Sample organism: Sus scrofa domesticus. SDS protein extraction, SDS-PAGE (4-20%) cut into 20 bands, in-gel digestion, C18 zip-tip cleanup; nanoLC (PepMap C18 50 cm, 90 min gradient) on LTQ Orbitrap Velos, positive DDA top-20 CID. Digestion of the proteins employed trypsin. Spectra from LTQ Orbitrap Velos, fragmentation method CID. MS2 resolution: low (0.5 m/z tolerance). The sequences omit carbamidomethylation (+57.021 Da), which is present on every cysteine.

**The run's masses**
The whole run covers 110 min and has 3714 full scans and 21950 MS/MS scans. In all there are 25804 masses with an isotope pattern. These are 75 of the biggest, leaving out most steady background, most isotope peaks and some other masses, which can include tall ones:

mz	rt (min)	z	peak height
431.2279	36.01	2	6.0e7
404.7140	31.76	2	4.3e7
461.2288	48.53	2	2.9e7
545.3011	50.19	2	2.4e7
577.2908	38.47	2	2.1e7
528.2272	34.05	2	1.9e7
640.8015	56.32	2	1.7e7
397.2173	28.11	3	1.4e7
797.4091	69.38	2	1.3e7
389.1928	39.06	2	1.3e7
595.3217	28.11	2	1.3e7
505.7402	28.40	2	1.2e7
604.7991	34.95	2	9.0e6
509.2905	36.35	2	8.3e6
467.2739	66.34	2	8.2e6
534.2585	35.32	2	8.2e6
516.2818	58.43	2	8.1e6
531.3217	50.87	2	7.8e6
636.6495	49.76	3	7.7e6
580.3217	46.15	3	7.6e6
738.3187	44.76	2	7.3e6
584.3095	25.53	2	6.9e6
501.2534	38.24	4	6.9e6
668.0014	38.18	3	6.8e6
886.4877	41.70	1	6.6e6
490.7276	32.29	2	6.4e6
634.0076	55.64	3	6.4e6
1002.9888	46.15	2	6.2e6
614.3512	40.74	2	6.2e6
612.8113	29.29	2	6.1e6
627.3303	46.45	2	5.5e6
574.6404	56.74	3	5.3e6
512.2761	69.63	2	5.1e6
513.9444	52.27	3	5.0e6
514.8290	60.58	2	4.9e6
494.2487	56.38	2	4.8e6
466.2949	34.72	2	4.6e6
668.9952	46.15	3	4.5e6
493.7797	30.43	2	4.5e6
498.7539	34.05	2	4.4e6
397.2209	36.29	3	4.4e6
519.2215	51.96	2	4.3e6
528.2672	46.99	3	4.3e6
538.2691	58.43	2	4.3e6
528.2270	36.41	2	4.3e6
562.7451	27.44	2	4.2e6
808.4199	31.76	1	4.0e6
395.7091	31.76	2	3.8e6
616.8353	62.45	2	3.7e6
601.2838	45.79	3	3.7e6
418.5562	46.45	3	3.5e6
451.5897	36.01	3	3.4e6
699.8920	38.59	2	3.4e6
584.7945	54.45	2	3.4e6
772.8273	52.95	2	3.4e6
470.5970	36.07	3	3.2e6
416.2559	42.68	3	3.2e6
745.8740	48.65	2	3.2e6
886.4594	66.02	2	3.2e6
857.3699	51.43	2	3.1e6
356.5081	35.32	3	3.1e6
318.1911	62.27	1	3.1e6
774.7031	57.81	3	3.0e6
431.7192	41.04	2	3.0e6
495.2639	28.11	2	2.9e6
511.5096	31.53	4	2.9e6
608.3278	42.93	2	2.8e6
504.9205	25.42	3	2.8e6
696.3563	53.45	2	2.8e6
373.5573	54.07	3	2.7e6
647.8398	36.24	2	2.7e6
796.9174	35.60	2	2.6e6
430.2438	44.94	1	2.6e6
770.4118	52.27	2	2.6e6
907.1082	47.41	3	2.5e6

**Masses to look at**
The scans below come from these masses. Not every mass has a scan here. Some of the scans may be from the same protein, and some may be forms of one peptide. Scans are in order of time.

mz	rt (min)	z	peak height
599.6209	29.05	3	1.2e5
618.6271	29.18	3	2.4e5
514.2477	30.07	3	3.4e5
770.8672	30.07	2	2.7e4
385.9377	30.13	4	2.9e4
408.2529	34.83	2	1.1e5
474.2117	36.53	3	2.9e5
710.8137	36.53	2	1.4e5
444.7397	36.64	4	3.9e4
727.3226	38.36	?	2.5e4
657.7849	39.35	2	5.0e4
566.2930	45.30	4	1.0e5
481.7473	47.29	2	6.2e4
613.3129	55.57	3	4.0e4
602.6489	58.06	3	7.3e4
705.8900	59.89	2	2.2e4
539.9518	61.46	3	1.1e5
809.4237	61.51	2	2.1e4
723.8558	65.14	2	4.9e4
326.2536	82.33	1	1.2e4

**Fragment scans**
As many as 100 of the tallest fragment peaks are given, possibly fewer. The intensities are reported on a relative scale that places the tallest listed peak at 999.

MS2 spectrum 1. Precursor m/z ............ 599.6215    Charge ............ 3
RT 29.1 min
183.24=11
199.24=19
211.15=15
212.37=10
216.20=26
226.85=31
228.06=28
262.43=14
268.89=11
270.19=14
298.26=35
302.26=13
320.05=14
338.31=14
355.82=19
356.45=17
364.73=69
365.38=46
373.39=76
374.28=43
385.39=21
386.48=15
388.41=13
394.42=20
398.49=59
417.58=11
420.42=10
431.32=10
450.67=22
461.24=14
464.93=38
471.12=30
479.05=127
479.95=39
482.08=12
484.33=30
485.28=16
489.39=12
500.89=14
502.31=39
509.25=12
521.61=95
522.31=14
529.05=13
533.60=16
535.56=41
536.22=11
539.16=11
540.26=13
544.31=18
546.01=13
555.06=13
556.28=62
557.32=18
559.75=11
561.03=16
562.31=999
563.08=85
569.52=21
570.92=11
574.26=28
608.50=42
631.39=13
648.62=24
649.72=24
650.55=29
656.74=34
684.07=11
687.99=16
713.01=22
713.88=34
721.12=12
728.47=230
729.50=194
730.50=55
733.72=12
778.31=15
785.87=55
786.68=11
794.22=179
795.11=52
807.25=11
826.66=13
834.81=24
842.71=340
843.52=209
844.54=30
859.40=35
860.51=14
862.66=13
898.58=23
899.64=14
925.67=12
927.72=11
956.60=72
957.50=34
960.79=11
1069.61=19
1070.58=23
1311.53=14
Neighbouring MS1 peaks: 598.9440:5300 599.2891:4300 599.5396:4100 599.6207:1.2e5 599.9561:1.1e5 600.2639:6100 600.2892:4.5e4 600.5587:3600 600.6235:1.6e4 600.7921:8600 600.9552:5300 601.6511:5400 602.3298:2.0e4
Match: IPECNREGIPEEPEK [0.99]
Identified fragments: 373.39 [y3], 450.67 [b7(2+)], 479.05 [b8(2+)], 484.33 [y4-H2O], 502.31 [y4], 535.56 [b9(2+)], 562.31 [y14(3+)], 648.62 [b11(2+)], 649.72 [y11(2+)], 713.01 [b12(2+)], 728.47 [y6], 794.22 [y13(2+)], 842.71 [y14(2+)], 898.58 [y8], 956.60 [b8], 957.50 [b8 isotope]

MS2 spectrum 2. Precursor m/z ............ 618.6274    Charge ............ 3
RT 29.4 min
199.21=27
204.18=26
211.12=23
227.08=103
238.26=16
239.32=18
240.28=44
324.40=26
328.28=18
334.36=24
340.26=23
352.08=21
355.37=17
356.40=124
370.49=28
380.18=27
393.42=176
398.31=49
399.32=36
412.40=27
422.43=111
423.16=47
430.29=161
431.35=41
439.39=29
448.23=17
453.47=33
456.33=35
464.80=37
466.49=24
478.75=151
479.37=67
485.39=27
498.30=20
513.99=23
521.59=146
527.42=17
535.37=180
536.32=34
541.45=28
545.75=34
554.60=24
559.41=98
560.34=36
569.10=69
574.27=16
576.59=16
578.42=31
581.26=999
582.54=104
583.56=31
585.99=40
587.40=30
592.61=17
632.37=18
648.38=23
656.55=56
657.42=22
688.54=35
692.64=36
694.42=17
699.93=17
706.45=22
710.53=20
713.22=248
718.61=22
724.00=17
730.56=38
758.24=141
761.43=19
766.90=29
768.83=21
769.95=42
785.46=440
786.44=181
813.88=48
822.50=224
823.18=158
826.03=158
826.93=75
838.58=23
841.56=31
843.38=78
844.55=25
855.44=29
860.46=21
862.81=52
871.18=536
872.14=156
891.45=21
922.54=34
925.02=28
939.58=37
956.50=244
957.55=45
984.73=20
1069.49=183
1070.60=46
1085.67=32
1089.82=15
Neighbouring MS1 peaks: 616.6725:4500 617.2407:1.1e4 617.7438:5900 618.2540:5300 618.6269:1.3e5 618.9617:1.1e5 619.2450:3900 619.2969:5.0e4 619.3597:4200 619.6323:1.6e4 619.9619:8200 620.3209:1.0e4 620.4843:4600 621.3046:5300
Against scan 1, the neutral mass is about 57.02 Da heavier. Recurring here: scan 1's b8, b9(2+), b11(2+) and b12(2+). Moved by the same mass, divided by the ion's charge: scan 1's y3 to 430.29 (y4 here), y4 to 559.41 (y5 here), y6 to 785.46 (y7 here), y13(2+) to 822.50 (y14(2+) here), y14(2+) to 871.18 (y15(2+) here).
Match: IPECNREGIPEEPEKG [0.99]
Identified fragments: 204.18 [y2], 211.12 [b2], 340.26 [b3], 393.42 [y7(2+)], 430.29 [y4], 431.35 [y4 isotope], 535.37 [b9(2+)], 559.41 [y5], 560.34 [y5 isotope], 581.26 [y15(3+)], 648.38 [b11(2+)], 713.22 [b12(2+)], 758.24 [y13(2+)], 785.46 [y7], 786.44 [y7 isotope], 822.50 [y14(2+)], 826.03 [b14(2+)], 871.18 [y15(2+)], 956.50 [b8], 957.55 [b8 isotope], 1069.49 [b9], 1070.60 [b9 isotope]

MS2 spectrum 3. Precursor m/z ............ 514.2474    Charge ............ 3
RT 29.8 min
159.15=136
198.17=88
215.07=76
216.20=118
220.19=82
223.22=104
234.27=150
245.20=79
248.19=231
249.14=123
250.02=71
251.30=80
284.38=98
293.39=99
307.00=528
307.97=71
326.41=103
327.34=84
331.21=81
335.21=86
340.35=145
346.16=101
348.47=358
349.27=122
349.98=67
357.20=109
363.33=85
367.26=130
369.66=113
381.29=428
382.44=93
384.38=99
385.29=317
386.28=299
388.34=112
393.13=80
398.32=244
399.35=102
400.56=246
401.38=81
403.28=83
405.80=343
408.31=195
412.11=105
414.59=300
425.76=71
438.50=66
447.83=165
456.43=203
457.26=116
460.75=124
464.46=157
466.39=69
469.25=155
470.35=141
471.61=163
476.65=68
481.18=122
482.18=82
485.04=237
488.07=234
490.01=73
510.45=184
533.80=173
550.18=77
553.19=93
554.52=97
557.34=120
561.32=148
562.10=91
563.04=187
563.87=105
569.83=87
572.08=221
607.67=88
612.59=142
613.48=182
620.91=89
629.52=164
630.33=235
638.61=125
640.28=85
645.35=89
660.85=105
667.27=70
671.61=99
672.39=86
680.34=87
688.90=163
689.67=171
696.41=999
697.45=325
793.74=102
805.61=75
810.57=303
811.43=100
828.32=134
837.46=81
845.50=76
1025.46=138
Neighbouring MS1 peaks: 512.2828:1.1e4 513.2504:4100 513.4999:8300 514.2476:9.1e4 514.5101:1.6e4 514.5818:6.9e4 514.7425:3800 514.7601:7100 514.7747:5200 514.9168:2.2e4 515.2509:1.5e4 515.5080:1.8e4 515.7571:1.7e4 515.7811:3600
Match: QHHLNTNWEFSK [0.99]
Identified fragments: 159.15 [imm(W)], 234.27 [y2], 248.19 [b2-H2O], 381.29 [y3], 382.44 [y3 isotope], 385.29 [b3-H2O], 403.28 [b3], 405.80 [y6(2+)], 456.43 [y7(2+)], 510.45 [y4], 569.83 [y9(2+)], 630.33 [b5], 638.61 [y10(2+)], 696.41 [y5], 697.45 [y5 isotope], 810.57 [y6], 811.43 [y6 isotope], 845.50 [b7], 1025.46 [y8]

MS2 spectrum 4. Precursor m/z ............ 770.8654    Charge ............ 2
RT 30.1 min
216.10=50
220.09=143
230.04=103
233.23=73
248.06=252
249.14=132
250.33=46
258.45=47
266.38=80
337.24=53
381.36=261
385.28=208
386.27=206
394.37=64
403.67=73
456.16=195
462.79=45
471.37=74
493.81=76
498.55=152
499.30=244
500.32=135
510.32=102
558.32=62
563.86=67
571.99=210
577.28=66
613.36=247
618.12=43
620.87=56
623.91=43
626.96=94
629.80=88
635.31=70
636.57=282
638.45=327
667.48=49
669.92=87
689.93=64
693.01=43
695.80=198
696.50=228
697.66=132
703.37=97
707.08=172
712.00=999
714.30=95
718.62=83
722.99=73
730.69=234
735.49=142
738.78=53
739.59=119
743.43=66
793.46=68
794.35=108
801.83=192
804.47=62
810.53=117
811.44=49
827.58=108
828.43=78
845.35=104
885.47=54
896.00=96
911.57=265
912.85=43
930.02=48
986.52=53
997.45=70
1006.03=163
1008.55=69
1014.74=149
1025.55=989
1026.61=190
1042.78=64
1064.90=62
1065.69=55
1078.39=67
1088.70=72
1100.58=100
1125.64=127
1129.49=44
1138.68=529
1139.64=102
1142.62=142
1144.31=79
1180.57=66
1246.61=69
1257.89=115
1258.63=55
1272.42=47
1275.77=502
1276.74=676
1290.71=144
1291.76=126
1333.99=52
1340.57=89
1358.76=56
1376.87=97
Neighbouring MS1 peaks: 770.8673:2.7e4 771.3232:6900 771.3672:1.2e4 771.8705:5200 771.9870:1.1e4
The same neutral mass as scan 3, at another charge and at about the same time. The peaks in common include that scan's y3, y4, y5, y6, y8 and y10(2+).
Match: QHHLNTNWEFSK [0.99]
Identified fragments: 266.38 [b2], 381.36 [y3], 385.28 [b3-H2O], 499.30 [b4-NH3], 510.32 [y4], 613.36 [b5-NH3], 638.45 [y10(2+)], 696.50 [y5], 697.66 [y5 isotope], 707.08 [y11(2+)], 793.46 [y6-NH3], 810.53 [y6], 811.44 [y6 isotope], 827.58 [b7-H2O], 911.57 [y7], 1008.55 [y8-NH3], 1025.55 [y8], 1026.61 [y8 isotope], 1138.68 [y9], 1139.64 [y9 isotope], 1142.62 [b9-H2O], 1258.63 [y10-NH3], 1275.77 [y10], 1290.71 [b10-NH3], 1291.76 [b10-NH3 isotope]

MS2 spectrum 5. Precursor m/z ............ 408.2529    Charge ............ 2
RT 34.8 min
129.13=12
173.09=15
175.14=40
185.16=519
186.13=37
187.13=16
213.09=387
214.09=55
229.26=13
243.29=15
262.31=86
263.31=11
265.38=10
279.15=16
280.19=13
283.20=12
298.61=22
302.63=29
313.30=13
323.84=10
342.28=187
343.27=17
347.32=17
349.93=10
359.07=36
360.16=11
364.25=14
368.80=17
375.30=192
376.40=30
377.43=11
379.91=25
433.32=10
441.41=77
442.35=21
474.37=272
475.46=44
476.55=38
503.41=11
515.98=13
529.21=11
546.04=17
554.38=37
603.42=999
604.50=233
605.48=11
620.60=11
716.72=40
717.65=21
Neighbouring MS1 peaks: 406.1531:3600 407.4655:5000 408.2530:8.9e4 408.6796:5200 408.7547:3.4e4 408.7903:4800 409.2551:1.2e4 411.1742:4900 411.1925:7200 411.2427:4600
Match: VLEVISR [0.99]
Identified fragments: 175.14 [y1], 185.16 [a2], 213.09 [b2], 262.31 [y2], 342.28 [b3], 375.30 [y3], 376.40 [y3 isotope], 441.41 [b4], 442.35 [b4 isotope], 474.37 [y4], 475.46 [y4 isotope], 554.38 [b5], 603.42 [y5], 604.50 [y5 isotope]

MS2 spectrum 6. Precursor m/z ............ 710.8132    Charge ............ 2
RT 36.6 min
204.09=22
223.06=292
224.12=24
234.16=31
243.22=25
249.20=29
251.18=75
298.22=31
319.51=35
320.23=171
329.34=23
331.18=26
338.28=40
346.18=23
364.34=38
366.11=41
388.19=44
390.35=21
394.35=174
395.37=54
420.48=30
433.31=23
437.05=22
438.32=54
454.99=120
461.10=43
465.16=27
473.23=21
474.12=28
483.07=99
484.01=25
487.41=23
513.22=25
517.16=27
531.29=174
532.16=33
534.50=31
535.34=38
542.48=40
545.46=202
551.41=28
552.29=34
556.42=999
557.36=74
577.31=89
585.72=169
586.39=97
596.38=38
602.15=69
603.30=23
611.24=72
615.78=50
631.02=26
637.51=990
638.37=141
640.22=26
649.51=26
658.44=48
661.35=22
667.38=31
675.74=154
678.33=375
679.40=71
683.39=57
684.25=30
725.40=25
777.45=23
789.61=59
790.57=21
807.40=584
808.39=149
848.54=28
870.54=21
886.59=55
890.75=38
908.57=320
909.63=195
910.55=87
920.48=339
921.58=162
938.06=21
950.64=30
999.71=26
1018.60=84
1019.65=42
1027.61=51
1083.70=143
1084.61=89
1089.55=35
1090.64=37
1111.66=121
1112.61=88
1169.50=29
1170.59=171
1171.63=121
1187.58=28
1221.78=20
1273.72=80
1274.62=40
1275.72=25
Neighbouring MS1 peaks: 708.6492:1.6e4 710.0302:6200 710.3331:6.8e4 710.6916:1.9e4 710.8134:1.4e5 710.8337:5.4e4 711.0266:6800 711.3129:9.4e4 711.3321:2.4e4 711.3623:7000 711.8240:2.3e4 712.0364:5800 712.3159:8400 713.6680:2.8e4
Match: SYSYIEFHCSK [0.99]
Identified fragments: 223.06 [a2], 234.16 [y2], 251.18 [b2], 320.23 [b3-H2O], 338.28 [b3], 394.35 [y3], 395.37 [y3 isotope], 473.23 [a4], 513.22 [y4-H2O], 531.29 [y4], 532.16 [y4 isotope], 585.72 [y9(2+)], 596.38 [b5-H2O], 661.35 [y5-NH3], 678.33 [y5], 679.40 [y5 isotope], 725.40 [b6-H2O], 807.40 [y6], 808.39 [y6 isotope], 920.48 [y7], 921.58 [y7 isotope], 1027.61 [b8], 1083.70 [y8], 1084.61 [y8 isotope], 1169.50 [b9-H2O], 1170.59 [y9], 1171.63 [y9 isotope], 1187.58 [b9]

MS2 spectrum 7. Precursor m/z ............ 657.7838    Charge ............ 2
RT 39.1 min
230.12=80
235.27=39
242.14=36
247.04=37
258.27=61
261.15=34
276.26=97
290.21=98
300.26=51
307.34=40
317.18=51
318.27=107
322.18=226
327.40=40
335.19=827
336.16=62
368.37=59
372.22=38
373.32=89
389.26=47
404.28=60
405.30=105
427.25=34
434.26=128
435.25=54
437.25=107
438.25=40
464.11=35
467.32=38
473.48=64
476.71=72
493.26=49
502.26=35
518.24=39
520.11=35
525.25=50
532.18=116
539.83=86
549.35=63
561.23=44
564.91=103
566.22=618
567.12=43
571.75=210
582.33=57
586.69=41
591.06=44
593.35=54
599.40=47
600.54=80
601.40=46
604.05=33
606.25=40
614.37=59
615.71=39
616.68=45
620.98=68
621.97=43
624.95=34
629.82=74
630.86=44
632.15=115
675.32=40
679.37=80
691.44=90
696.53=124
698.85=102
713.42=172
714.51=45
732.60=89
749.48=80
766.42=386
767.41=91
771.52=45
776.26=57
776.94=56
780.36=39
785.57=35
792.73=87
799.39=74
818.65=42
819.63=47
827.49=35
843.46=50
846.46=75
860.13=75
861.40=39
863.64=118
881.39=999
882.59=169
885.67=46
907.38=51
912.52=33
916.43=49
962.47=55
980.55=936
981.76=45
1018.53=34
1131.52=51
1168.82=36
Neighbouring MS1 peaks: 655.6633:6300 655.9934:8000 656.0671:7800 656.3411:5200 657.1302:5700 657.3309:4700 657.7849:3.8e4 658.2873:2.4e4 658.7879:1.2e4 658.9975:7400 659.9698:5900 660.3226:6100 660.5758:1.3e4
Match: NGYVDSIEDM[Oxidation]R [0.99]
Identified fragments: 317.18 [b3-H2O], 318.27 [b3-NH3], 322.18 [y2], 335.19 [b3], 434.26 [b4], 437.25 [y3], 438.25 [y3 isotope], 532.18 [b5-NH3], 549.35 [b5], 566.22 [y4], 567.12 [y4 isotope], 679.37 [y5], 749.48 [b7], 766.42 [y6], 767.41 [y6 isotope], 861.40 [b8-NH3], 881.39 [y7], 882.59 [y7 isotope], 962.47 [y8-H2O], 980.55 [y8]

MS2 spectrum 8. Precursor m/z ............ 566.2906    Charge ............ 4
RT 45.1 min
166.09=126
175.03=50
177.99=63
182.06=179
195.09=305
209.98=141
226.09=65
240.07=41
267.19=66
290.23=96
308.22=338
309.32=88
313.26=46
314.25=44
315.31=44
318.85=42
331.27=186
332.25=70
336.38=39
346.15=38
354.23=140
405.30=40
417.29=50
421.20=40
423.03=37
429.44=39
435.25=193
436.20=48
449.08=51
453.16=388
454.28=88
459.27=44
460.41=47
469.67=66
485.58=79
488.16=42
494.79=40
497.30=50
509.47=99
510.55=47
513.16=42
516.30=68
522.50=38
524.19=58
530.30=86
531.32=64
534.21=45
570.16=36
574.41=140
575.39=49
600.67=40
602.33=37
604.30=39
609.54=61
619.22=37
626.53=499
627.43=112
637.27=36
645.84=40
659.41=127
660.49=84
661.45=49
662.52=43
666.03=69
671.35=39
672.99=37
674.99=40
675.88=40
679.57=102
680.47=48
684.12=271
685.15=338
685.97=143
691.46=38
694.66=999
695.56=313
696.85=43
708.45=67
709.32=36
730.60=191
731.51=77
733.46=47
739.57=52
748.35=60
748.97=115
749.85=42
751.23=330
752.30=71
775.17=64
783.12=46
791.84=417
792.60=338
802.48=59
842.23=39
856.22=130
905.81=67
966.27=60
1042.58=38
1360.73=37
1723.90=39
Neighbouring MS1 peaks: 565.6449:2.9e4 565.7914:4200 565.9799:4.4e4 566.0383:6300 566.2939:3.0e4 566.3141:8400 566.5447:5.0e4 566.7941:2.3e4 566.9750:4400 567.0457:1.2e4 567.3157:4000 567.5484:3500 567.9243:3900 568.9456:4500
Match: ARAGCLGW[Dioxidation]NMLPGVVGPYRR [0.55] or ARAGCLGWNM[Dioxidation]LPGVVGPYRR [0.30] or other [0.15]
These differ only in where the modification sits.
Identified fragments for the first candidate: 166.09 [y2(2+)], 175.03 [y1], 209.98 [b2-H2O], 313.26 [y2-H2O], 331.27 [y2], 453.16 [b8(2+)], 516.30 [b5], 574.41 [y4-NH3]

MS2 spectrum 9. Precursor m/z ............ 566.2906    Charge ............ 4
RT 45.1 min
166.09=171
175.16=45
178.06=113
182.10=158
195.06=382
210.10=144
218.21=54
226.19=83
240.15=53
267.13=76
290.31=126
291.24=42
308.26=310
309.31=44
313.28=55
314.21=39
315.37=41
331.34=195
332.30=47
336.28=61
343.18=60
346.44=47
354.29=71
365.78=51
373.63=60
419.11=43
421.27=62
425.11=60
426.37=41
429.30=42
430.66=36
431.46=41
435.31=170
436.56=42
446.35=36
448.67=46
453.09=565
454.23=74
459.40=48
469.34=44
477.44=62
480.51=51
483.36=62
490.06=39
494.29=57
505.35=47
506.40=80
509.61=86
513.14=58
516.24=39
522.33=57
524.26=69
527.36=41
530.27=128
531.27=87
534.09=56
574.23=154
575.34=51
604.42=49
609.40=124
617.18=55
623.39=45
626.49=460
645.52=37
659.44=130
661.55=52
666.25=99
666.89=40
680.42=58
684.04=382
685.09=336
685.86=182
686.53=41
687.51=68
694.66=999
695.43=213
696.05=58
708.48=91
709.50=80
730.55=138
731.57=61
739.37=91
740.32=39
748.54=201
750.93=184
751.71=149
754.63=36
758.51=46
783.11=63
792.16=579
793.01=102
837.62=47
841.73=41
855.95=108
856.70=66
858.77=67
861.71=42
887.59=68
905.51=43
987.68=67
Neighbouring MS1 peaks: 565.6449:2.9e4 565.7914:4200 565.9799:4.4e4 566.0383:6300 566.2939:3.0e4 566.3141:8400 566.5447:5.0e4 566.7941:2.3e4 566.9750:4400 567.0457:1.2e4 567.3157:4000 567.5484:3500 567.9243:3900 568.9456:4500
Match: ARAGCLGWNM[Dioxidation]LPGVVGPYRR [0.35] or ARAGCLGW[Dioxidation]NMLPGVVGPYRR [0.20] or YVPKNGIPRSYGSSM[Oxidation]SSFLR [0.10] or other [0.35]
Identified fragments for the first candidate: 166.09 [y2(2+)], 175.16 [y1], 210.10 [b2-H2O], 331.34 [y2], 494.29 [y3], 516.24 [b5], 574.23 [y4-NH3]

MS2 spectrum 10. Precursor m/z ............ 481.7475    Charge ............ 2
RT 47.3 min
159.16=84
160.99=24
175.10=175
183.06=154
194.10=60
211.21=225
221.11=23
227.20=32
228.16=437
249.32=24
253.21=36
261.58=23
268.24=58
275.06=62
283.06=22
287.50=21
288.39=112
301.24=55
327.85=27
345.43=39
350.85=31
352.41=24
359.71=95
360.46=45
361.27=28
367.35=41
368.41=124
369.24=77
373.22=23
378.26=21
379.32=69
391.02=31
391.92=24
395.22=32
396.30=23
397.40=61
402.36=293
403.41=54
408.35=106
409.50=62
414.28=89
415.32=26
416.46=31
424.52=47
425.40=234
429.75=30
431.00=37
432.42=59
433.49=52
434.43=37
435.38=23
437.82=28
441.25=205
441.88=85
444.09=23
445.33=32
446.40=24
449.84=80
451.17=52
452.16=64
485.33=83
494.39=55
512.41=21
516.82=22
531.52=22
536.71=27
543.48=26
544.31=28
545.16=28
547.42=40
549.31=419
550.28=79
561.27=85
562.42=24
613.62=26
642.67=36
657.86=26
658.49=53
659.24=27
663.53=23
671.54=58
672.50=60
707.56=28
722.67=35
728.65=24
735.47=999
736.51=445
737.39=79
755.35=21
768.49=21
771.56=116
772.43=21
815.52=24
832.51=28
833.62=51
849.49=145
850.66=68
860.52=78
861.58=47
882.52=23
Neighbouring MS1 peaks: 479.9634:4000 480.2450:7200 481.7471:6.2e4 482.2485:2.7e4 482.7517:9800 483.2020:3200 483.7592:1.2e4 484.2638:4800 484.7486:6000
Match: LNWM[Oxidation]NLR [0.95]
Identified fragments: 159.16 [imm(W)], 175.10 [y1], 211.21 [b2-NH3], 228.16 [b2], 288.39 [y2], 368.41 [y5(2+)], 402.36 [y3], 403.41 [y3 isotope], 414.28 [b3], 415.32 [b3 isotope], 425.40 [y6(2+)], 544.31 [b4-NH3], 549.31 [y4], 550.28 [y4 isotope], 561.27 [b4], 562.42 [b4 isotope], 735.47 [y5], 736.51 [y5 isotope], 849.49 [y6], 850.66 [y6 isotope]

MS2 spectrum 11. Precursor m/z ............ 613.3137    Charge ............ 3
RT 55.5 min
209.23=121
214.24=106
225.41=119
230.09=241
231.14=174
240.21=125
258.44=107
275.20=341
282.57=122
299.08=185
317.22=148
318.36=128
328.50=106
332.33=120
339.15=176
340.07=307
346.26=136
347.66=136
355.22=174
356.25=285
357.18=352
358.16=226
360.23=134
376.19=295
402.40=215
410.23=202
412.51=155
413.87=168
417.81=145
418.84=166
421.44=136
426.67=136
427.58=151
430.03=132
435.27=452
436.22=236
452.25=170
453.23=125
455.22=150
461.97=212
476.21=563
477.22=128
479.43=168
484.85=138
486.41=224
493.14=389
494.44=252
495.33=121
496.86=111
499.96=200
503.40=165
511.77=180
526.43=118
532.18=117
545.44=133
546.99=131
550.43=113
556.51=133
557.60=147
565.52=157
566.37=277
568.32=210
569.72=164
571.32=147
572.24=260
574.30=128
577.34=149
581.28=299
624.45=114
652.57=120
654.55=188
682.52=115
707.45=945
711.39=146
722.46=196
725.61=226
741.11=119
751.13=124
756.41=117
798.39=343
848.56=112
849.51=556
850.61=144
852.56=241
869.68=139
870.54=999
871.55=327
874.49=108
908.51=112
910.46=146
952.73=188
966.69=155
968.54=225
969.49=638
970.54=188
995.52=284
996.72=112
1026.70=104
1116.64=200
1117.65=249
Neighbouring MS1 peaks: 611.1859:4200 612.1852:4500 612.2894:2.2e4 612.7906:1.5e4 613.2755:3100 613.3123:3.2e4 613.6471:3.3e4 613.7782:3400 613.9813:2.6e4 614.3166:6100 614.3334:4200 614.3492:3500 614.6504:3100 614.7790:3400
Match: DKNNHLFVYTLW[Dioxidation]QK [0.90]
Identified fragments: 275.20 [y2], 435.27 [b7(2+)], 455.22 [b4-NH3], 484.85 [b8(2+)], 493.14 [y3], 566.37 [b9(2+)], 707.45 [y5], 722.46 [b6], 741.11 [y11(2+)], 798.39 [y12(2+)], 870.54 [y6], 871.55 [y6 isotope], 968.54 [b8], 969.49 [y7], 970.54 [y7 isotope], 1116.64 [y8]

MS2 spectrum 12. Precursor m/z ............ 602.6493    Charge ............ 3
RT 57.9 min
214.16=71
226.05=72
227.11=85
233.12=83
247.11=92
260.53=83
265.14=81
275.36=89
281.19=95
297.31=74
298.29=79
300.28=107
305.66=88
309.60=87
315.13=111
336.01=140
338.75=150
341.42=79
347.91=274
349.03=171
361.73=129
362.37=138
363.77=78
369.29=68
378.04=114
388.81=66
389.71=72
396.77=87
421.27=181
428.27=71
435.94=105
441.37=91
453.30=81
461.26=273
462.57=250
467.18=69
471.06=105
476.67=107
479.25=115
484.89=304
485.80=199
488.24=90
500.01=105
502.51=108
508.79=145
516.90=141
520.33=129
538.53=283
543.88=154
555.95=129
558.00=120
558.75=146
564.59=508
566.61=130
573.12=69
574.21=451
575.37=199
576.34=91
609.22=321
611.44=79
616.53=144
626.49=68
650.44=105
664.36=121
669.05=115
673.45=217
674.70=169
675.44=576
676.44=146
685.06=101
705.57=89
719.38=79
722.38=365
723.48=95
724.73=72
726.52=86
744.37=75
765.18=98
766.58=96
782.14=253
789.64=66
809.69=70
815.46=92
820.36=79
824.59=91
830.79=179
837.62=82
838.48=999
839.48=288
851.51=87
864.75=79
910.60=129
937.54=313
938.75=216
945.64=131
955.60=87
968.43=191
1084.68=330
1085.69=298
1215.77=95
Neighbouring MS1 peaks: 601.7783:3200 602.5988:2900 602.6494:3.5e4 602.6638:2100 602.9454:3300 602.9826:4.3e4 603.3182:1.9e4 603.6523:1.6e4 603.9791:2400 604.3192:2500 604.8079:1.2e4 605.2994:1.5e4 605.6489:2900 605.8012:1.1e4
Compared with scan 11, this peptide measures about 31.99 Da lighter. Recurring here: scan 11's b6, b8 and b8(2+). Moved by the same mass: that scan's y3 to 461.26, y5 to 675.44, y6 to 838.48, y7 to 937.54, y8 to 1084.68.
Match: DKNNHLFVYTLWQK [0.99]
Identified fragments: 226.05 [b2-H2O], 227.11 [b2-NH3], 361.73 [b6(2+)], 461.26 [y3], 484.89 [b8(2+)], 564.59 [y13(3+)], 574.21 [y4], 575.37 [y4 isotope], 609.22 [b5], 673.45 [b11(2+)], 675.44 [y5], 676.44 [y5 isotope], 722.38 [b6], 723.48 [b6 isotope], 766.58 [b12(2+)], 782.14 [y12(2+)], 820.36 [y6-H2O], 838.48 [y6], 839.48 [y6 isotope], 937.54 [y7], 968.43 [b8], 1084.68 [y8]

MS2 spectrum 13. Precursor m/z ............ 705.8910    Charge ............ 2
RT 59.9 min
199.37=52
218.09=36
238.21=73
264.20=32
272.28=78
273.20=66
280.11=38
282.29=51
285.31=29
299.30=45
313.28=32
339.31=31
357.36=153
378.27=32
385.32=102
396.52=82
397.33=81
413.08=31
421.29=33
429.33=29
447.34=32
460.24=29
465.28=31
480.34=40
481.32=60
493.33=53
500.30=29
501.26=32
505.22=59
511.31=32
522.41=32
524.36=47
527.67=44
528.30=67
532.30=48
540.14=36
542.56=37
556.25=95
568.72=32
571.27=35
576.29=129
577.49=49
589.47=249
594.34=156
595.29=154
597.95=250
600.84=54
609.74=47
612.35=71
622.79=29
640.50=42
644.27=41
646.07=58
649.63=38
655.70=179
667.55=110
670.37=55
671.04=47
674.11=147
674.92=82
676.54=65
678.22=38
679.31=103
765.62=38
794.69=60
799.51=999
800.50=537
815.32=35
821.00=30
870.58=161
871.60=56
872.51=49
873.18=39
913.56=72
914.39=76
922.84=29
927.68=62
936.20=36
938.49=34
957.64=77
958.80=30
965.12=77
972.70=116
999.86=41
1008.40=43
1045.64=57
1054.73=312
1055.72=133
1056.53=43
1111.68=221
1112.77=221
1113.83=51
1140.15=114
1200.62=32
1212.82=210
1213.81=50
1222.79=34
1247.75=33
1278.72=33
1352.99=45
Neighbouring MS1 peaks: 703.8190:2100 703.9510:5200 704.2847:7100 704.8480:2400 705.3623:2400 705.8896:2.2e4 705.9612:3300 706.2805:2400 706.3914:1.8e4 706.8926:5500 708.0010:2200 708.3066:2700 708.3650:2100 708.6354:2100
Match: TPTGPSAPLGFIPR [0.99]
Identified fragments: 282.29 [b3-H2O], 339.31 [b4-H2O], 357.36 [b4], 385.32 [y3], 556.25 [y11(2+)], 589.47 [y5], 594.34 [b7-H2O], 597.95 [y12-H2O(2+)], 612.35 [b7], 655.70 [y13(2+)], 799.51 [y7], 800.50 [y7 isotope], 870.58 [y8], 871.60 [y8 isotope], 957.64 [y9], 958.80 [y9 isotope], 1054.73 [y10], 1055.72 [y10 isotope], 1111.68 [y11], 1212.82 [y12], 1213.81 [y12 isotope]

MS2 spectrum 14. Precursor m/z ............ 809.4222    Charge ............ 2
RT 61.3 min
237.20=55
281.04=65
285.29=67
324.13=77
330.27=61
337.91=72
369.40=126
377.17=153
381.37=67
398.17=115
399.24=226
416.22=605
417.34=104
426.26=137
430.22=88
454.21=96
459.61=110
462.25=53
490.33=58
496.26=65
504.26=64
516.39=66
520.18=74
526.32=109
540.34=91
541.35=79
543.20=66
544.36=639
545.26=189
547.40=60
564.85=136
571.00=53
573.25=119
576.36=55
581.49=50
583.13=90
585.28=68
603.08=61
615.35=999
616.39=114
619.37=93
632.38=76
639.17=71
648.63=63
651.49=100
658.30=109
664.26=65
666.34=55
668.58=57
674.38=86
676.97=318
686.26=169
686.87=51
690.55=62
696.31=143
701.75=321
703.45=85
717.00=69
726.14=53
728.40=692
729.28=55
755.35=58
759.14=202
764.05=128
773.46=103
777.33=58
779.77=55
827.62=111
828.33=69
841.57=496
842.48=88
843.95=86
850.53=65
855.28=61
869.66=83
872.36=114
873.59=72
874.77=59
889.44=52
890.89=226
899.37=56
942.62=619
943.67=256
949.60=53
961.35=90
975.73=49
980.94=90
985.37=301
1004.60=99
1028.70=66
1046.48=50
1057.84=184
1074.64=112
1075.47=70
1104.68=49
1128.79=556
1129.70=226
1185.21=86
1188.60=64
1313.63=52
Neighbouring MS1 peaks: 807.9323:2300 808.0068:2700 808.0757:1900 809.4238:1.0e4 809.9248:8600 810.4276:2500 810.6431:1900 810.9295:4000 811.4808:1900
Match: TDCIWTILAKPGSR [0.99]
Identified fragments: 377.17 [b3], 398.17 [y4-H2O], 399.24 [y4-NH3], 416.22 [y4], 417.34 [y4 isotope], 462.25 [a4], 490.33 [b4], 526.32 [y5-H2O], 544.36 [y5], 545.26 [y5 isotope], 564.85 [y10(2+)], 615.35 [y6], 616.39 [y6 isotope], 658.30 [b5-H2O], 701.75 [y12(2+)], 728.40 [y7], 729.28 [y7 isotope], 759.14 [y13(2+)], 777.33 [b6], 841.57 [y8], 842.48 [y8 isotope], 872.36 [b7-H2O], 942.62 [y9], 943.67 [y9 isotope], 1074.64 [b9], 1075.47 [b9 isotope], 1128.79 [y10], 1129.70 [y10 isotope]

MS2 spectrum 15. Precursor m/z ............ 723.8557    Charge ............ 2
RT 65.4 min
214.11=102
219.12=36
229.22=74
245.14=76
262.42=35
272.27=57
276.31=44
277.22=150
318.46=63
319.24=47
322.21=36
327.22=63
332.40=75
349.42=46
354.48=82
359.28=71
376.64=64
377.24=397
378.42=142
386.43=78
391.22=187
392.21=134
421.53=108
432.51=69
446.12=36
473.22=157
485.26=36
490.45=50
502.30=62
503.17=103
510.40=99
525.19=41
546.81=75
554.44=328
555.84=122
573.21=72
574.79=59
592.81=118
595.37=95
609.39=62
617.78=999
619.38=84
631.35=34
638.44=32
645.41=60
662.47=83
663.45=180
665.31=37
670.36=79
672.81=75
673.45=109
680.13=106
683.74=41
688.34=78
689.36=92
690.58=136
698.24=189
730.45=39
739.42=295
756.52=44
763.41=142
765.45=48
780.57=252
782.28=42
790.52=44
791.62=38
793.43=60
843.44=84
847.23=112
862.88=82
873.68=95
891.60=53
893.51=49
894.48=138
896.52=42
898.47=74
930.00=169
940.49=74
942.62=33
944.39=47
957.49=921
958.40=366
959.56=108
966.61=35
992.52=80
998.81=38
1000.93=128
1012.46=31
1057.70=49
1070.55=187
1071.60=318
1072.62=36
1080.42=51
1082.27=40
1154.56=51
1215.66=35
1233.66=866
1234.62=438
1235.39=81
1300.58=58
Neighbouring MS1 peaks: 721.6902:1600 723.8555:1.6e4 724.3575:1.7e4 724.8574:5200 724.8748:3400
Match: NVYIW[Dioxidation]GQYPFK [0.90]
Identified fragments: 214.11 [b2], 276.31 [y2-H2O], 277.22 [y2-NH3], 359.28 [b3-H2O], 377.24 [b3], 378.42 [b3 isotope], 391.22 [y3], 473.22 [b4-NH3], 490.45 [b4], 554.44 [y4], 617.78 [y9(2+)], 739.42 [y6], 765.45 [b6], 893.51 [b7], 940.49 [y7-NH3], 957.49 [y7], 958.40 [y7 isotope], 1070.55 [y8], 1215.66 [y9-H2O], 1233.66 [y9], 1234.62 [y9 isotope], 1300.58 [b10]

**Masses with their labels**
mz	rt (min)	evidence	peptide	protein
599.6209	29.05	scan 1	IPECNREGIPEEPEK	TEX54
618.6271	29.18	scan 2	IPECNREGIPEEPEKG	TEX54
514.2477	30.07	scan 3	QHHLNTNWEFSK	Epididymal protein 3B (Q8MI70)
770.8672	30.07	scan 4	QHHLNTNWEFSK	Epididymal protein 3B (Q8MI70)
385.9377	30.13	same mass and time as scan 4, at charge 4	QHHLNTNWEFSK	Epididymal protein 3B (Q8MI70)
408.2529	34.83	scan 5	VLEVISR	Epididymal protein 3B (Q8MI70)
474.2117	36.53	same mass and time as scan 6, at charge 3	SYSYIEFHCSK	Epididymal protein 3B (Q8MI70)
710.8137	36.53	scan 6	SYSYIEFHCSK	Epididymal protein 3B (Q8MI70)
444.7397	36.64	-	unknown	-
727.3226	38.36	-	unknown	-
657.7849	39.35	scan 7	NGYVDSIEDM[Oxidation]R	Epididymal protein 3B (Q8MI70)
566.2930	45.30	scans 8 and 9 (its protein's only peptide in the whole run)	ARAGCLGW[Dioxidation]NMLPGVVGPYRR (site uncertain)	Solute carrier family 2, facilitated glucose transporter member 5 (A0A8D1G8U0) (rests on one peptide)
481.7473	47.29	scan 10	LNWM[Oxidation]NLR	PDE6D
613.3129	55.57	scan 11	DKNNHLFVYTLW[Dioxidation]QK	Epididymal protein 3B (Q8MI70)
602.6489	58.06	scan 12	DKNNHLFVYTLWQK	Epididymal protein 3B (Q8MI70)
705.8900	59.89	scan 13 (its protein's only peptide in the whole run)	TPTGPSAPLGFIPR	Chordin-like protein 2 isoform 1 (A0A480JPF6) (rests on one peptide)
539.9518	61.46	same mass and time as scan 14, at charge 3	TDCIWTILAKPGSR	Carbohydrate-binding protein AQN-1 (P26322)
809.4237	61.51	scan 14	TDCIWTILAKPGSR	Carbohydrate-binding protein AQN-1 (P26322)
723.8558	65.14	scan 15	NVYIW[Dioxidation]GQYPFK	Epididymal protein 3B (Q8MI70)
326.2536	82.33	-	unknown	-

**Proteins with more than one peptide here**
- Scans 1 and 2: 2 peptides of Testis expressed 54 (TEX54, A0A8W4FMD0). These scans cover residues 109-124 of its 124 residues.
- Scans 3, 4, 5, 6, 7, 11, 12 and 15: 6 peptides of Epididymal protein 3B (E3, Q8MI70). These scans cover residues 36-47, 62-75, 90-100 and 118-146 of its 146 residues.